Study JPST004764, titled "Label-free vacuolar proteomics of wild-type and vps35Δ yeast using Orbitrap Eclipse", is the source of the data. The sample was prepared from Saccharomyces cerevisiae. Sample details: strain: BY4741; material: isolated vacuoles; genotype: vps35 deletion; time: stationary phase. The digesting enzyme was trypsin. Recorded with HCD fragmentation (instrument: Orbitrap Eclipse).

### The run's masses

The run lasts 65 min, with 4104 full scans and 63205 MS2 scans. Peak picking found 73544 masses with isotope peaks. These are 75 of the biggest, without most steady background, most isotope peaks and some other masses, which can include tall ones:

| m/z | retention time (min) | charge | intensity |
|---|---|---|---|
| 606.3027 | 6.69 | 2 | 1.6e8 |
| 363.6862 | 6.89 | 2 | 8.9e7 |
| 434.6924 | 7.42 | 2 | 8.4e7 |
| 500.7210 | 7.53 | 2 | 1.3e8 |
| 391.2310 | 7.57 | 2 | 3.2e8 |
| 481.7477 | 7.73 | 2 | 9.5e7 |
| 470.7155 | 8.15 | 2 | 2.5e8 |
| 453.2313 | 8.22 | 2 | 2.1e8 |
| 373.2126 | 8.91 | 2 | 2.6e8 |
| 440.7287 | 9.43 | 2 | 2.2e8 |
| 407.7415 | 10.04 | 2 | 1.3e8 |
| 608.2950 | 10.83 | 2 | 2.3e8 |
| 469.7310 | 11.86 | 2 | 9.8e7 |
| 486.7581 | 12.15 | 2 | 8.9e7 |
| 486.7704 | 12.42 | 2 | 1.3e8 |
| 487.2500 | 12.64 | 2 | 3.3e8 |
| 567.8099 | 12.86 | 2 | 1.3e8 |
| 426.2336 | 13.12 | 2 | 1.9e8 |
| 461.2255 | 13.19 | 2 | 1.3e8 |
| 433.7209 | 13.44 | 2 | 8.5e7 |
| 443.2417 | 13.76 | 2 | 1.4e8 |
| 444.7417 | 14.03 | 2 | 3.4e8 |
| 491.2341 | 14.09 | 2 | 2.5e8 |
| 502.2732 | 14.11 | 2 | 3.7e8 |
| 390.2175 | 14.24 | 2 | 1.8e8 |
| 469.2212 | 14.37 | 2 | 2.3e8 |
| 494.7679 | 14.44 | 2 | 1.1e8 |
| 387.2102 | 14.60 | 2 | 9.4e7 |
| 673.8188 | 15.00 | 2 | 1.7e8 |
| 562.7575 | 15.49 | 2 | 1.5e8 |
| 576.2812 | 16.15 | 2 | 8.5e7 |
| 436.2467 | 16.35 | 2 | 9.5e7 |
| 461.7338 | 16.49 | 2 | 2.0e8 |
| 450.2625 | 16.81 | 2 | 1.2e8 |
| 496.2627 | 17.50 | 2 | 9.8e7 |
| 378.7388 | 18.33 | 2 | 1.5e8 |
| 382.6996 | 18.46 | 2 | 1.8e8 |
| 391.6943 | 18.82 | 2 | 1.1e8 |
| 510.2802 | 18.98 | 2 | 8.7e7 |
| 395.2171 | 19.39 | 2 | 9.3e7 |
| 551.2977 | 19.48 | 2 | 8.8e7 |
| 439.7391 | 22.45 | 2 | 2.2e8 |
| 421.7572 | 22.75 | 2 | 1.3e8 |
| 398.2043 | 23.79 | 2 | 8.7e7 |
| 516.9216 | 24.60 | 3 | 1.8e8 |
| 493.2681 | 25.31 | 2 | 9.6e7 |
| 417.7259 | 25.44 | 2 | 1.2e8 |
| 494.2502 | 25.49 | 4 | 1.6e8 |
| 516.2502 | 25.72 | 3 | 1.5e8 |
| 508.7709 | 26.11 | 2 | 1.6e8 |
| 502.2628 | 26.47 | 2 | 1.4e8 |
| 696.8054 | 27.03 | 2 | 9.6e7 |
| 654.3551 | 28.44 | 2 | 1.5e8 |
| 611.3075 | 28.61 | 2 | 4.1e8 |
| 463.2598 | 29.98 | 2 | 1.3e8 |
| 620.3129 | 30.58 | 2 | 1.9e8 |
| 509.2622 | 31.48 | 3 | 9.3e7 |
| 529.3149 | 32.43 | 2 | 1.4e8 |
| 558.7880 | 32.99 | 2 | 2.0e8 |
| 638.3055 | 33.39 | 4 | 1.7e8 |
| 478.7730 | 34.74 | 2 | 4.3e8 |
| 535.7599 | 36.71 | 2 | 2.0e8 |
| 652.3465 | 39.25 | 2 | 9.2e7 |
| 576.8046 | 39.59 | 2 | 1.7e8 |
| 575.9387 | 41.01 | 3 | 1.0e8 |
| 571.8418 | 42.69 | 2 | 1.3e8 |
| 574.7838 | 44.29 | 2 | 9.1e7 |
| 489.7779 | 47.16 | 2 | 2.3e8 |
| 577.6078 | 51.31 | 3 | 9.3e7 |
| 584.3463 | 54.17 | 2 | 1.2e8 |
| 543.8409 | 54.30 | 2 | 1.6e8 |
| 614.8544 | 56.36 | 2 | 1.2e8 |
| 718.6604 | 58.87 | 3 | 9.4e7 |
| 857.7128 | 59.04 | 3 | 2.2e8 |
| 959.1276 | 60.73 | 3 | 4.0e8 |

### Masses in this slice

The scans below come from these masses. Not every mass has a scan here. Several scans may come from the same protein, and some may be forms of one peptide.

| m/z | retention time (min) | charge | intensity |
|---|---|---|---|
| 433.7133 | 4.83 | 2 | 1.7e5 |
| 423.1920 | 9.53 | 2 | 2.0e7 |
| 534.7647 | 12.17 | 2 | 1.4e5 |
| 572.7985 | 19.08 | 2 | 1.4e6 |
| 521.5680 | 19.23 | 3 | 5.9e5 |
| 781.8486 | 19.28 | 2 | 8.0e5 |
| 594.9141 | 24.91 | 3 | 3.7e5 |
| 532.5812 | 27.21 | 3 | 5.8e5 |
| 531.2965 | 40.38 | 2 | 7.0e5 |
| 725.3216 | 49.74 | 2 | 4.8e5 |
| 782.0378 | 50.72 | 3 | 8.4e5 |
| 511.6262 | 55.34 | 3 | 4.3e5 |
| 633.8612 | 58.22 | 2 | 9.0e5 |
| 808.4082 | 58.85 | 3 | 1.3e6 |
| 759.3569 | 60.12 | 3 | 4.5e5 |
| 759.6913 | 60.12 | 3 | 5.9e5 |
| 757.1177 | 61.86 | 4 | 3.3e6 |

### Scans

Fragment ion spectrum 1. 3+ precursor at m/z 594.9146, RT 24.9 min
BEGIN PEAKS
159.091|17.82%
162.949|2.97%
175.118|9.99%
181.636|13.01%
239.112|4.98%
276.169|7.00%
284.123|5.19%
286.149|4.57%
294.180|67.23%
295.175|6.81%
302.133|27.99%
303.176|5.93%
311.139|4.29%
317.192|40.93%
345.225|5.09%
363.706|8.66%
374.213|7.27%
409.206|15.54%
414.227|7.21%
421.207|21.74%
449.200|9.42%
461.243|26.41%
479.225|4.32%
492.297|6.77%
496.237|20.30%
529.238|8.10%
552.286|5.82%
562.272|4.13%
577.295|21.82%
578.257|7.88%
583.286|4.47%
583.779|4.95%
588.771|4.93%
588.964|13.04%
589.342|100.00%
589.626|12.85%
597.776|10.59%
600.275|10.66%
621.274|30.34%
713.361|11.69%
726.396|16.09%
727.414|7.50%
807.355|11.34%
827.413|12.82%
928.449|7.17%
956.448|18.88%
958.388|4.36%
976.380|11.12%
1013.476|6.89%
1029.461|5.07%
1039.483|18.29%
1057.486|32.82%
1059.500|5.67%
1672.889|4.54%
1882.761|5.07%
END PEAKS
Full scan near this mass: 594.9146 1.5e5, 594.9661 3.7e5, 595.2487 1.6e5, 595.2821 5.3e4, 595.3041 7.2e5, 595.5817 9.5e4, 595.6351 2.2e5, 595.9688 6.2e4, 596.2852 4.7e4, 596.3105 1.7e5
Peak identities: 159.091 is Imm-W | 175.118 is y1 | 286.149 is y3-NH3 | 302.133 is y6-H2O^2 | 303.176 is y3 | 311.139 is y6^2 | 374.213 is y4 | 461.243 is y5 | 621.274 is y6 | 807.355 is y7 | 976.380 is b8
Call: QHAM[Oxidation]SFEEWC[Carbamidomethyl]SAGAR [strong, 90%]
Protein: Triacylglycerol lipase 4 (TGL4, P36165)
Probably co-isolated: ERQDAINETHPFGIR (3+), giving 345.225 is y3 | 529.238 is b4 | 589.342 is y5 | 600.275 is b5 | 726.396 is y6 | 1057.486 is b9

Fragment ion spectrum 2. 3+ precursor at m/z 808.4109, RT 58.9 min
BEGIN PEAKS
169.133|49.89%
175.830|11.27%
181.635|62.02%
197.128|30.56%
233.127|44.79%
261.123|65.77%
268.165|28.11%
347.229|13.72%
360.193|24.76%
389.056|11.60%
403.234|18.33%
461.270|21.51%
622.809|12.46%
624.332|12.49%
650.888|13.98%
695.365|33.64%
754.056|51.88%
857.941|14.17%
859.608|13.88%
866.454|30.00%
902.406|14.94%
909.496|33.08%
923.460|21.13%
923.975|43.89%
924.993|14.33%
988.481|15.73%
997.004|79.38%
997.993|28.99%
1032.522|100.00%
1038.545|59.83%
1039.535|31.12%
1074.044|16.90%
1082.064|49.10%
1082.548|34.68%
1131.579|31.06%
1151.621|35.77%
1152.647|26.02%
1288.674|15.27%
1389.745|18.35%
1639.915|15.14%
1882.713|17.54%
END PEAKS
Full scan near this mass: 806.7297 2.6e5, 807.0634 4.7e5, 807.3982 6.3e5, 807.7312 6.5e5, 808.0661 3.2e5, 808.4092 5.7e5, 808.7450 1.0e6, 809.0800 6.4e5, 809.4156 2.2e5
Peak identities: 169.133 is int(PV-CO) | 197.128 is int(PV) | 233.127 is a2 | 261.123 is b2 | 268.165 is int(PVA) | 347.229 is y3 | 360.193 is b3 | 461.270 is y4 | 624.332 is y5 | 695.365 is y6 | 754.056 is y20^3 | 909.496 is y8 | 923.460 is y16^2 | 988.481 is y17-NH3^2 | 997.004 is y17^2 | 1032.522 is y18^2 | 1038.545 is y9 | 1082.064 is y19^2 | 1151.621 is y10 | 1288.674 is y11 | 1389.745 is y12
Call: YPVAFDNINTHIETLAYNSLK [very strong, 99%]
Protein: Transcription regulatory protein SNF2 (SNF2, P22082)

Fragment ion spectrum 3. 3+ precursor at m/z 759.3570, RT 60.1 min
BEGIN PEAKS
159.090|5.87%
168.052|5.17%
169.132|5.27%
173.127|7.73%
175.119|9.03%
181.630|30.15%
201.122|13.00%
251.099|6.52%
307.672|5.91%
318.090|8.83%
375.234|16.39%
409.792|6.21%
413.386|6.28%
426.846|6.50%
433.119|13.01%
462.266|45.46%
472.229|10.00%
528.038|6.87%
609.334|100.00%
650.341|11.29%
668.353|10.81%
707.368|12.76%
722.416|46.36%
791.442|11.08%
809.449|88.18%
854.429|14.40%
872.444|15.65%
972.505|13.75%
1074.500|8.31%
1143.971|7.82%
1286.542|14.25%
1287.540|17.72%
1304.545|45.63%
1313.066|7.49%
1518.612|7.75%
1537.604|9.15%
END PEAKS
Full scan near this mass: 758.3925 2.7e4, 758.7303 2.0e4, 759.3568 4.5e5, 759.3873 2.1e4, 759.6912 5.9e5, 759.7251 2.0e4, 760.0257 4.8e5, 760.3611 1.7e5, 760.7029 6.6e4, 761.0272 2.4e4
Peak identities: 159.090 is Imm-W | 173.127 is int(SL-CO) | 175.119 is y1 | 201.122 is int(SL) | 318.090 is int(SDD) | 375.234 is y3 | 433.119 is int(SDDD) | 462.266 is y4 | 472.229 is b3 | 609.334 is y5 | 650.341 is b5-H2O | 668.353 is b5 | 707.368 is b6-H2O | 722.416 is y6 | 791.442 is y7-H2O | 809.449 is y7 | 854.429 is b7-H2O | 872.444 is b7 | 972.505 is y8 | 1074.500 is b9 | 1286.542 is b11-H2O | 1287.540 is b11-NH3 | 1304.545 is b11 | 1537.604 is b13-NH3
Call: EWRPVGFSDDDYSLFSSLR [very strong, 99%]
Protein: Peroxisomal membrane protein PEX29 (PEX29, Q03370)

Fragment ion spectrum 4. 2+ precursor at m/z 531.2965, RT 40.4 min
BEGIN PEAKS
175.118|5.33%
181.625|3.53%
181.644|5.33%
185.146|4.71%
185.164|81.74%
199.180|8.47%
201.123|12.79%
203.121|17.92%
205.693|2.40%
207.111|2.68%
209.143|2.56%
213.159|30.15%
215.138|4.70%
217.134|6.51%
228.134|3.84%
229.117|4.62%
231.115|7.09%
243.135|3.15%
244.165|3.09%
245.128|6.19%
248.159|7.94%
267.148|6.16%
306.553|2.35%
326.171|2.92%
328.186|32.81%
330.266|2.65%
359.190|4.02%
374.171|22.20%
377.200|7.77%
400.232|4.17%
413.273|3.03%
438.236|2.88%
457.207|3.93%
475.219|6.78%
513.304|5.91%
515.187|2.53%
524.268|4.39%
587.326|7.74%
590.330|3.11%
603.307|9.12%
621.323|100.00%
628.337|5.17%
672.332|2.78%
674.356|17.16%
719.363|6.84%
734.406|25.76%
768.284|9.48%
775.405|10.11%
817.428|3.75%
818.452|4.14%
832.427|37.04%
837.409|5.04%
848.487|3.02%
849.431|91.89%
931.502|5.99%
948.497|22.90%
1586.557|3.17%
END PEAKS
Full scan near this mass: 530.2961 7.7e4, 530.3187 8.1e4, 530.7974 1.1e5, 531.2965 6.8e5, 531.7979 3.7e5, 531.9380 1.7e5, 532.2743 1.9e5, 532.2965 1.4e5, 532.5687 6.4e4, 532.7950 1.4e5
Peak identities: 185.164 is a2 | 201.123 is int(DI-CO) | 213.159 is b2 | 217.134 is int(PF-CO) | 229.117 is int(DI) | 245.128 is int(PF) | 248.159 is y2 | 326.171 is int(DIP) | 328.186 is b3 | 359.190 is y3-H2O | 374.171 is int(PFE) | 377.200 is y3 | 475.219 is int(PFET) | 524.268 is y4 | 603.307 is y5-H2O | 621.323 is y5 | 734.406 is y6 | 849.431 is y7 | 948.497 is y8
Call: IVDIPFETK [very strong, 99%]
Protein: K(+)/H(+) antiporter 1 (KHA1, P40309)

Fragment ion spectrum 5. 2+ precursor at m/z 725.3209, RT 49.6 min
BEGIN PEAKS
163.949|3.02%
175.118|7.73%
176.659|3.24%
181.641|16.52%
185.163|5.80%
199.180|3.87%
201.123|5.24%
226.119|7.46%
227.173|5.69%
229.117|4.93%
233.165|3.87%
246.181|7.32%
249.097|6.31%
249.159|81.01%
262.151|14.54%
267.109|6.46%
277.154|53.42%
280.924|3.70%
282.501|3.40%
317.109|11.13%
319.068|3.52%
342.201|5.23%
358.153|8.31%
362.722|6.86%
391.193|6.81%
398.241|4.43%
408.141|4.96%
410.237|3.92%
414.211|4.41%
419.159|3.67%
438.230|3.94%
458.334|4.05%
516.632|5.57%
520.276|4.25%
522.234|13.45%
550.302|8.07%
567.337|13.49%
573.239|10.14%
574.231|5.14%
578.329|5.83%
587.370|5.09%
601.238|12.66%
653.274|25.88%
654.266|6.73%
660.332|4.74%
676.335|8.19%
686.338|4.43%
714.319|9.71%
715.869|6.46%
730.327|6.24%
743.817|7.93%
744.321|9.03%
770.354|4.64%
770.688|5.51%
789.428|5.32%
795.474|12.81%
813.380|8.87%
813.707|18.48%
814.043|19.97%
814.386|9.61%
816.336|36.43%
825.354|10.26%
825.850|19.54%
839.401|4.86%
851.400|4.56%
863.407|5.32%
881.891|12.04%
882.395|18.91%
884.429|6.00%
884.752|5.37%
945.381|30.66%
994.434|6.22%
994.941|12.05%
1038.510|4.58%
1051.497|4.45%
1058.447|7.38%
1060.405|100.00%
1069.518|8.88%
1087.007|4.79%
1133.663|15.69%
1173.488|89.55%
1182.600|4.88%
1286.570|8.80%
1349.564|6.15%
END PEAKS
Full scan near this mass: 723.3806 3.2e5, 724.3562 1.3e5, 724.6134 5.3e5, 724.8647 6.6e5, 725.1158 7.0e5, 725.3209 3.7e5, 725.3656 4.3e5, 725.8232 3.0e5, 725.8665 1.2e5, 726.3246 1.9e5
Peak identities: 175.118 is y1 | 199.180 is int(LI-CO) | 201.123 is int(ID-CO) | 227.173 is int(LI) | 229.117 is int(ID) | 249.159 is a2 | 262.151 is y2 | 277.154 is b2 | 342.201 is int(LID) | 391.193 is y3 | 408.141 is int(DEY) | 522.234 is y4 | 653.274 is y5 | 816.336 is y6 | 945.381 is y7 | 1060.405 is y8 | 1173.488 is y9 | 1286.570 is y10
Call: YLIDEYMMESR [very strong, 99%]
Protein: Triacylglycerol lipase 4 (TGL4, P36165)
Probably co-isolated: SNDFHIAGESYAGHYIPQIAHEIVVK (4+), giving 246.181 is y2 | 317.109 is b3 | 458.334 is y4 | 601.238 is b5 | 714.319 is b6 | 795.474 is y7 | 1058.447 is b10 | 1133.663 is y10 | 1349.564 is b13

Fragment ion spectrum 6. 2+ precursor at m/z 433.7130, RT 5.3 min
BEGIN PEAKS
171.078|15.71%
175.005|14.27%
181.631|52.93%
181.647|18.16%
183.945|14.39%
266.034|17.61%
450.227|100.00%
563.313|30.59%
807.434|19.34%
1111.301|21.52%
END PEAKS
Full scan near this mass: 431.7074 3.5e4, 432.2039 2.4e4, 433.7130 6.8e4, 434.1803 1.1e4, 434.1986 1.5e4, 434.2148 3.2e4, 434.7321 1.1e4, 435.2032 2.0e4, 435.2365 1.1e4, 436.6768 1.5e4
Peak identities: 450.227 is y4 | 563.313 is y5
Call: SDTISTSR [strong, 90%]
Protein: Triacylglycerol lipase 4 (TGL4, P36165)

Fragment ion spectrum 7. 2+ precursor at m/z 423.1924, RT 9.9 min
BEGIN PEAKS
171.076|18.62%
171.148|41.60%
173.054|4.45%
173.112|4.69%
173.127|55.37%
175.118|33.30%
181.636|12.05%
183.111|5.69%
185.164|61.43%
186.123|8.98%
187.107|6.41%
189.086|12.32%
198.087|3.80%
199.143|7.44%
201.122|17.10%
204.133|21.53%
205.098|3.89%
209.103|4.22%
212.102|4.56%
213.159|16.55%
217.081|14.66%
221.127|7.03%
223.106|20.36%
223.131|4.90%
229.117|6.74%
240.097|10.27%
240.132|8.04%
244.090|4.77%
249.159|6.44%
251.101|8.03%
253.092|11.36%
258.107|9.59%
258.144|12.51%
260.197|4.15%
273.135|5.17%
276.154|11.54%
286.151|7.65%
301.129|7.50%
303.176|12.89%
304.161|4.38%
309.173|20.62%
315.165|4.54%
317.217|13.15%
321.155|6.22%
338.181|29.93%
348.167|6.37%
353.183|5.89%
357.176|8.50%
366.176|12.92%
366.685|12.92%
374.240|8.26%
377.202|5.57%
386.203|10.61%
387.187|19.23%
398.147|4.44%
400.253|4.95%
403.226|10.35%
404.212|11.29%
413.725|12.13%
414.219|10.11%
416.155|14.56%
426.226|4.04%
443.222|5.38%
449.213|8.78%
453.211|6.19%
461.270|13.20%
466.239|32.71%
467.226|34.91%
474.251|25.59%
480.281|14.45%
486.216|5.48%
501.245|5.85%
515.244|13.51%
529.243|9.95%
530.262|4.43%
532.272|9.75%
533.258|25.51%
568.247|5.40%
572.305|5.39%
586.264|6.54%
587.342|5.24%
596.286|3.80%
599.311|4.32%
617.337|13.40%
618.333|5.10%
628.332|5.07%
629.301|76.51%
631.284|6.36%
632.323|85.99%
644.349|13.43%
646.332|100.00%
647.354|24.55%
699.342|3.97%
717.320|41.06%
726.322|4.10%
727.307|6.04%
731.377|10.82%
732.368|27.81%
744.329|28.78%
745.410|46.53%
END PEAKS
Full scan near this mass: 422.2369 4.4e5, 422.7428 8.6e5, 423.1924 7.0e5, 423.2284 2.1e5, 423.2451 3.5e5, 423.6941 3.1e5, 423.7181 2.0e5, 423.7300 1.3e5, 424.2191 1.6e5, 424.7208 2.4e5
Peak identities: 175.118 is y1 | 198.087 is b3-H2O | 321.155 is y2-NH3 | 338.181 is y2 | 449.213 is y3-H2O | 467.226 is y3 | 717.320 is y5
Call: GASYEYR [weak, 60%]
Protein: K(+)/H(+) antiporter 1 (KHA1, P40309), if the peptide is right

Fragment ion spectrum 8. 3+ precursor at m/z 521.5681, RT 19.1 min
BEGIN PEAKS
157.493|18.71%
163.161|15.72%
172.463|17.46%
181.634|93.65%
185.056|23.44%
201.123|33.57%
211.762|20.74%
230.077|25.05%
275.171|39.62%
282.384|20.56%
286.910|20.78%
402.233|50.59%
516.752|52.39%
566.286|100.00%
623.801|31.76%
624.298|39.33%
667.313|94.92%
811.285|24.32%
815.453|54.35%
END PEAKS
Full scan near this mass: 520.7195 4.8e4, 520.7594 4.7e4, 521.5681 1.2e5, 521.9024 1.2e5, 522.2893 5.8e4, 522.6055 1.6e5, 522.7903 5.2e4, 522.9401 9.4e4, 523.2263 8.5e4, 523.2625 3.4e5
Peak identities: 230.077 is b2 | 275.171 is y3 | 516.752 is y9^2 | 566.286 is y10^2 | 623.801 is y11^2 | 624.298 is y11^2+i | 667.313 is y12^2
Call: DNSDVERVEEDAGK [strong, 90%]
Protein: Triacylglycerol lipase 4 (TGL4, P36165)

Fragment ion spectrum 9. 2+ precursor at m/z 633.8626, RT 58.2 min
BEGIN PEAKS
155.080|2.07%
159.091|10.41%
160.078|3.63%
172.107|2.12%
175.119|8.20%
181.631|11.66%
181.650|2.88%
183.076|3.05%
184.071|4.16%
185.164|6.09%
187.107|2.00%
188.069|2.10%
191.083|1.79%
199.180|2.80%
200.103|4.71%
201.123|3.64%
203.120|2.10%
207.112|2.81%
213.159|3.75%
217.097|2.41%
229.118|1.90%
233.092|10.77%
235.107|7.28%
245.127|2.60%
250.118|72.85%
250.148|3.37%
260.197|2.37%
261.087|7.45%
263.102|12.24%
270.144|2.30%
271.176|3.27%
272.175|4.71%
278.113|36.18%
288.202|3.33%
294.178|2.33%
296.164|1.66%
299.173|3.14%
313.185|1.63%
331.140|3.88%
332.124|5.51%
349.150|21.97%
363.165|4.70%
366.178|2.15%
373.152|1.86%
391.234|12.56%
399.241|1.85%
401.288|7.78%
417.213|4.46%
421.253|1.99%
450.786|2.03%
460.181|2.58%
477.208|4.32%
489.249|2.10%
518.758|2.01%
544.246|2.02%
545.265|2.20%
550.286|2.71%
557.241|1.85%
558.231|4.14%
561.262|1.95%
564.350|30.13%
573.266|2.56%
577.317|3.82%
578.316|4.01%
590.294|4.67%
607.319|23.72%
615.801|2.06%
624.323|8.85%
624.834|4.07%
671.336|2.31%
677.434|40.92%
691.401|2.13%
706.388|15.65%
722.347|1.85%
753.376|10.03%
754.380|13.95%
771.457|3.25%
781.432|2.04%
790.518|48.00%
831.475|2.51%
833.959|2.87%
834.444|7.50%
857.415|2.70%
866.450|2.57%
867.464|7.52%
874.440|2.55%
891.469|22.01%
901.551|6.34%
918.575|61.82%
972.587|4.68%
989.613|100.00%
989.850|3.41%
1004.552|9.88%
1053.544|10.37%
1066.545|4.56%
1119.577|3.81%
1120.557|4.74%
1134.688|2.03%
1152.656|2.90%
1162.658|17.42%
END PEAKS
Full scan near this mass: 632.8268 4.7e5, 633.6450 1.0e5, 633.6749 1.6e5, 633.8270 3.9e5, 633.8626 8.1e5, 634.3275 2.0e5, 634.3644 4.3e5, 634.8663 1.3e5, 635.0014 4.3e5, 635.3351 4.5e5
Peak identities: 172.107 is int(AQ-CO) | 175.119 is y1 | 200.103 is int(AQ) | 207.112 is int(YA-CO) | 235.107 is int(YA) | 250.118 is a2 | 261.087 is b2-NH3 | 271.176 is y2-NH3 | 278.113 is b2 | 288.202 is y2 | 313.185 is int(AQL) | 331.140 is b3-H2O | 332.124 is b3-NH3 | 349.150 is b3 | 363.165 is int(YAQ) | 401.288 is y3 | 460.181 is b4-NH3 | 477.208 is b4 | 564.350 is y4 | 573.266 is b5-NH3 | 590.294 is b5 | 677.434 is y5 | 790.518 is y6 | 901.551 is y7-NH3 | 918.575 is y7 | 972.587 is y8-NH3 | 989.613 is y8
Call: NYAQLLYIIR [very strong, 99%]
Protein: Triacylglycerol lipase 4 (TGL4, P36165)

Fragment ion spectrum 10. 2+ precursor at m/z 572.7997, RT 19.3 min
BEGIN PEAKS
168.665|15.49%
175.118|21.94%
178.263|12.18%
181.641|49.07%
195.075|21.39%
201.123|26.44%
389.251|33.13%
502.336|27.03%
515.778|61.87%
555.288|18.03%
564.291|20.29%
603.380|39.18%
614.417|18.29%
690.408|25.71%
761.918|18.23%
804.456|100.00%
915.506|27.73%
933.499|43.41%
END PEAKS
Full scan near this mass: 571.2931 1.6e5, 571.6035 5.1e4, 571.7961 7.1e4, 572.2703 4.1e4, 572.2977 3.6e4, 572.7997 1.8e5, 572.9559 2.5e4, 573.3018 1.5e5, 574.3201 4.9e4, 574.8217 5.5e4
Peak identities: 175.118 is y1 | 195.075 is b2-NH3 | 389.251 is y3 | 502.336 is y4 | 515.778 is y9^2 | 564.291 is prec-NH3^2 | 603.380 is y5 | 690.408 is y6 | 804.456 is y7 | 933.499 is y8
Call: NPENSTLLTR [very strong, 99%]
Protein: Triacylglycerol lipase 4 (TGL4, P36165)

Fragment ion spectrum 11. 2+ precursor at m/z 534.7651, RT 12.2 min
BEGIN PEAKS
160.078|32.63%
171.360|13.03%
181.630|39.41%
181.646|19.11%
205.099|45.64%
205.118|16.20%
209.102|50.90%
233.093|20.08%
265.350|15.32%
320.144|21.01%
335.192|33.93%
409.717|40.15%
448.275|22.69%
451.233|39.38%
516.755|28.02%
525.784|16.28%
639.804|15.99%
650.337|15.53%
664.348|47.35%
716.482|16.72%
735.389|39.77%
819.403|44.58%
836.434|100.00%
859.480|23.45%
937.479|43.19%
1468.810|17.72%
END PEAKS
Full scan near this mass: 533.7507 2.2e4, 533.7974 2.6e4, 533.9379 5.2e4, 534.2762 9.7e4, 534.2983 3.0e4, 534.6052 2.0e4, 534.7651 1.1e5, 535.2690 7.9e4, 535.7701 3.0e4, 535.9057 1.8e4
Peak identities: 205.099 is a2 | 233.093 is b2 | 409.717 is y8-H2O^2 | 448.275 is y4 | 664.348 is y6 | 735.389 is y7 | 819.403 is y8-NH3 | 836.434 is y8 | 937.479 is y9
Call: MTTATDSTLK [very strong, 99%]
Protein: K(+)/H(+) antiporter 1 (KHA1, P40309)

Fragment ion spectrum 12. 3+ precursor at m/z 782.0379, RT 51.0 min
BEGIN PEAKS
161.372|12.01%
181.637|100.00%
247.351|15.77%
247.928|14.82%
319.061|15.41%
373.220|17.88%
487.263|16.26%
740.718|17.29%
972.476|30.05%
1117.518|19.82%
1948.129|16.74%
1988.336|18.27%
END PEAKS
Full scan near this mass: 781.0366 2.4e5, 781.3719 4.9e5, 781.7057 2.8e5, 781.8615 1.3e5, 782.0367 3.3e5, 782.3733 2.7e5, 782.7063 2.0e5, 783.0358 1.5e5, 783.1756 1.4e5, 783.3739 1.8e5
Peak identities: 373.220 is y3 | 487.263 is y4 | 972.476 is y8
Call: IC[Carbamidomethyl]NHPFVFEEVEDQINPTR [weak, 60%]
Protein: Transcription regulatory protein SNF2 (SNF2, P22082), if the peptide is right

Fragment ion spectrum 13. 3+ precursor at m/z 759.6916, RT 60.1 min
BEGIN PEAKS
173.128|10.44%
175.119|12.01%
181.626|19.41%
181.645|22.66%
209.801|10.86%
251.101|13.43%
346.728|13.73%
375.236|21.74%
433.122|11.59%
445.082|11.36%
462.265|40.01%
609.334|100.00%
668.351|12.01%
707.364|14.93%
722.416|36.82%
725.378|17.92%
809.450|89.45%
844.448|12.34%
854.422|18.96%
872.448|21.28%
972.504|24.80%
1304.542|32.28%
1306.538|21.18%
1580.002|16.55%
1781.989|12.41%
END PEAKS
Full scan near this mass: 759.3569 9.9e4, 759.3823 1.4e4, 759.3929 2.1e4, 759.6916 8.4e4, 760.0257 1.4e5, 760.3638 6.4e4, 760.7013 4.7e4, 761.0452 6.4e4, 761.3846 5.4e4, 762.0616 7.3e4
Peak identities: 175.119 is y1 | 251.101 is int(YS) | 375.236 is y3 | 433.122 is int(SDDD) | 462.265 is y4 | 609.334 is y5 | 668.351 is b5 | 707.364 is b6-H2O | 722.416 is y6 | 725.378 is b6 | 809.450 is y7 | 844.448 is a7 | 854.422 is b7-H2O | 872.448 is b7 | 972.504 is y8 | 1304.542 is b11
Call: EWRPVGFSDDDYSLFSSLR selected as M+1 [very strong, 99%]
Protein: Peroxisomal membrane protein PEX29 (PEX29, Q03370)

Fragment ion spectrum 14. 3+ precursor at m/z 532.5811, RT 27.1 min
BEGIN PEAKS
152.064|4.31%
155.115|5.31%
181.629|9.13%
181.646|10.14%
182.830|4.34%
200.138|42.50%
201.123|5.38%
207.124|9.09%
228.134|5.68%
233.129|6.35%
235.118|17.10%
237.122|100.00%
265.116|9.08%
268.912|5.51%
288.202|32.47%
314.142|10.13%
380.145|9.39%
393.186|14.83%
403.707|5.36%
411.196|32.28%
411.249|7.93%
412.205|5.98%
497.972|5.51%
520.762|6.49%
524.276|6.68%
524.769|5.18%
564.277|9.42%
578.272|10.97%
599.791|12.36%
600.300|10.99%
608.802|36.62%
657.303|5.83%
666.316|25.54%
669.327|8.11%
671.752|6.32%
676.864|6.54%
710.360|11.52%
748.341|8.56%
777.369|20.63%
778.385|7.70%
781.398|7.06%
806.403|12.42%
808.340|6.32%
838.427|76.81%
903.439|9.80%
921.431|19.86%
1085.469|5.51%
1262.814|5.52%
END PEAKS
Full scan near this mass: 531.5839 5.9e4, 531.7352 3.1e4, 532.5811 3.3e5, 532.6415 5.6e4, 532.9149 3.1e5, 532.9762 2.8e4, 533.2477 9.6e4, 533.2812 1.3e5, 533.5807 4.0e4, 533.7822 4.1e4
Peak identities: 237.122 is a2 | 265.116 is b2 | 314.142 is y3 | 380.145 is b3 | 393.186 is y4-H2O | 411.196 is y4 | 524.276 is y5 | 599.791 is y11-H2O^2 | 608.802 is y11^2 | 657.303 is y12-H2O^2 | 666.316 is y12^2
Call: TYDPESHELIPHSA [strong, 85%]
Protein: Triacylglycerol lipase 4 (TGL4, P36165)

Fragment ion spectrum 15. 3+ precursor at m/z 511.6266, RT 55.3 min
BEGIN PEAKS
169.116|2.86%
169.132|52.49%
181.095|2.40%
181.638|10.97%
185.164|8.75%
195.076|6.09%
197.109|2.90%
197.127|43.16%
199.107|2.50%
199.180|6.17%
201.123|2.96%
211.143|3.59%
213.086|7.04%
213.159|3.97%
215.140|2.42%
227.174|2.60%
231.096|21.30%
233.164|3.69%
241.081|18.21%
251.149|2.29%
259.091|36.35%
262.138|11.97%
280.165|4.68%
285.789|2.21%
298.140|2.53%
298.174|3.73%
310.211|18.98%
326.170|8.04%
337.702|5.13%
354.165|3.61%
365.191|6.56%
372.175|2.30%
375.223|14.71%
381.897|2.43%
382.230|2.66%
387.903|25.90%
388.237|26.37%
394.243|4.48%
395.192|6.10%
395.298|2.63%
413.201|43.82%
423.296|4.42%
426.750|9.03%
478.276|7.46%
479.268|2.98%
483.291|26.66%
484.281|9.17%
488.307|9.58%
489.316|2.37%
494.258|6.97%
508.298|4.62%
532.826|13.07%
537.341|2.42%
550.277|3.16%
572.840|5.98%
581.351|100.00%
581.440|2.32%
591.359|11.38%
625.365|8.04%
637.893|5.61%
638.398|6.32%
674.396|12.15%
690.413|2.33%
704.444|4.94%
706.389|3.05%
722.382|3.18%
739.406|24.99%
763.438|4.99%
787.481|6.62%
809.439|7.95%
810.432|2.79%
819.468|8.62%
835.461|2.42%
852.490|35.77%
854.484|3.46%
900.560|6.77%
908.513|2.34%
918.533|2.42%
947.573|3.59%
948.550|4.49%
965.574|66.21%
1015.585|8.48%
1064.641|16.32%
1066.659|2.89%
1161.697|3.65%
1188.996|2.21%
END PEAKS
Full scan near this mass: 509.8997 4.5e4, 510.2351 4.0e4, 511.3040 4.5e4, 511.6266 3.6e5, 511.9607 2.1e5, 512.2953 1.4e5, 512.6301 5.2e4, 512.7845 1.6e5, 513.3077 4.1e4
Peak identities: 169.132 is int(PV-CO) | 185.164 is int(VL-CO) | 197.127 is int(PV) | 199.180 is int(LL-CO) | 211.143 is int(IP) | 213.159 is int(VL) | 227.174 is int(LL) | 231.096 is a2 | 241.081 is b2-H2O | 251.149 is int(HI) | 259.091 is b2 | 262.138 is y2 | 310.211 is int(IPV) | 354.165 is b3-H2O | 365.191 is int(LNH) | 372.175 is b3 | 375.223 is y3 | 387.903 is y10^3 | 388.237 is y10^3+i | 423.296 is int(IPVL) | 426.750 is y7^2 | 478.276 is int(LLNH) | 483.291 is y8^2 | 488.307 is y4 | 532.826 is y9^2 | 537.341 is int(PVLLN) | 572.840 is y10-NH3^2 | 581.351 is y10^2 | 625.365 is y5 | 637.893 is y11^2 | 638.398 is y11^2+i | 674.396 is int(PVLLNH) | 722.382 is y6-NH3 | 739.406 is y6 | 835.461 is y7-NH3 | 852.490 is y7 | 908.513 is b8 | 948.550 is y8-NH3 | 965.574 is y8 | 1064.641 is y9 | 1161.697 is y10
Call: EEIPVLLNHILDK [very strong, 99%]
Protein: Triacylglycerol lipase 4 (TGL4, P36165)

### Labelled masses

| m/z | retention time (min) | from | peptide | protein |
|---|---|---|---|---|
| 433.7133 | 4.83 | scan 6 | SDTISTSR | TGL4 |
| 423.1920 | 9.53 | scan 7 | GASYEYR (uncertain) | KHA1, if the peptide is right |
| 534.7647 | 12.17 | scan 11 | MTTATDSTLK | KHA1 |
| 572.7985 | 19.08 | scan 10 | NPENSTLLTR | TGL4 |
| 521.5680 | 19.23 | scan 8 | DNSDVERVEEDAGK | TGL4 |
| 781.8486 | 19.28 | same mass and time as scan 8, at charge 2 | DNSDVERVEEDAGK | TGL4 |
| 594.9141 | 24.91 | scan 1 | QHAM[Oxidation]SFEEWC[Carbamidomethyl]SAGAR | TGL4 |
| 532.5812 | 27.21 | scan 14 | TYDPESHELIPHSA | TGL4 |
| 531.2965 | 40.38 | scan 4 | IVDIPFETK | KHA1 |
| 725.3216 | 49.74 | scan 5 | YLIDEYMMESR | TGL4 |
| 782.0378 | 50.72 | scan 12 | IC[Carbamidomethyl]NHPFVFEEVEDQINPTR (uncertain) | SNF2, if the peptide is right |
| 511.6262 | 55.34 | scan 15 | EEIPVLLNHILDK | TGL4 |
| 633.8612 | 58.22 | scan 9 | NYAQLLYIIR | TGL4 |
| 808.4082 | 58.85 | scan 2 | YPVAFDNINTHIETLAYNSLK | SNF2 |
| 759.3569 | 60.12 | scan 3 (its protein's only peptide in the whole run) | EWRPVGFSDDDYSLFSSLR | PEX29 (rests on one peptide) |
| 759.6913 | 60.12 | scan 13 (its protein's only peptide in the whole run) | EWRPVGFSDDDYSLFSSLR selected as M+1 | PEX29 (rests on one peptide) |
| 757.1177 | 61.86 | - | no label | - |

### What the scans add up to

- Scans 1, 5, 6, 8, 9, 10, 14 and 15: 8 peptides of Triacylglycerol lipase 4 (TGL4, P36165). These scans cover residues 53-66, 153-167, 206-215, 240-250, 330-342, 665-674, 737-744 and 793-806 of its 910 residues.
- Scans 4 and 11: 2 peptides of K(+)/H(+) antiporter 1 (KHA1, P40309). These scans cover residues 523-532 and 792-800 of its 873 residues. Scan 7 may belong here too.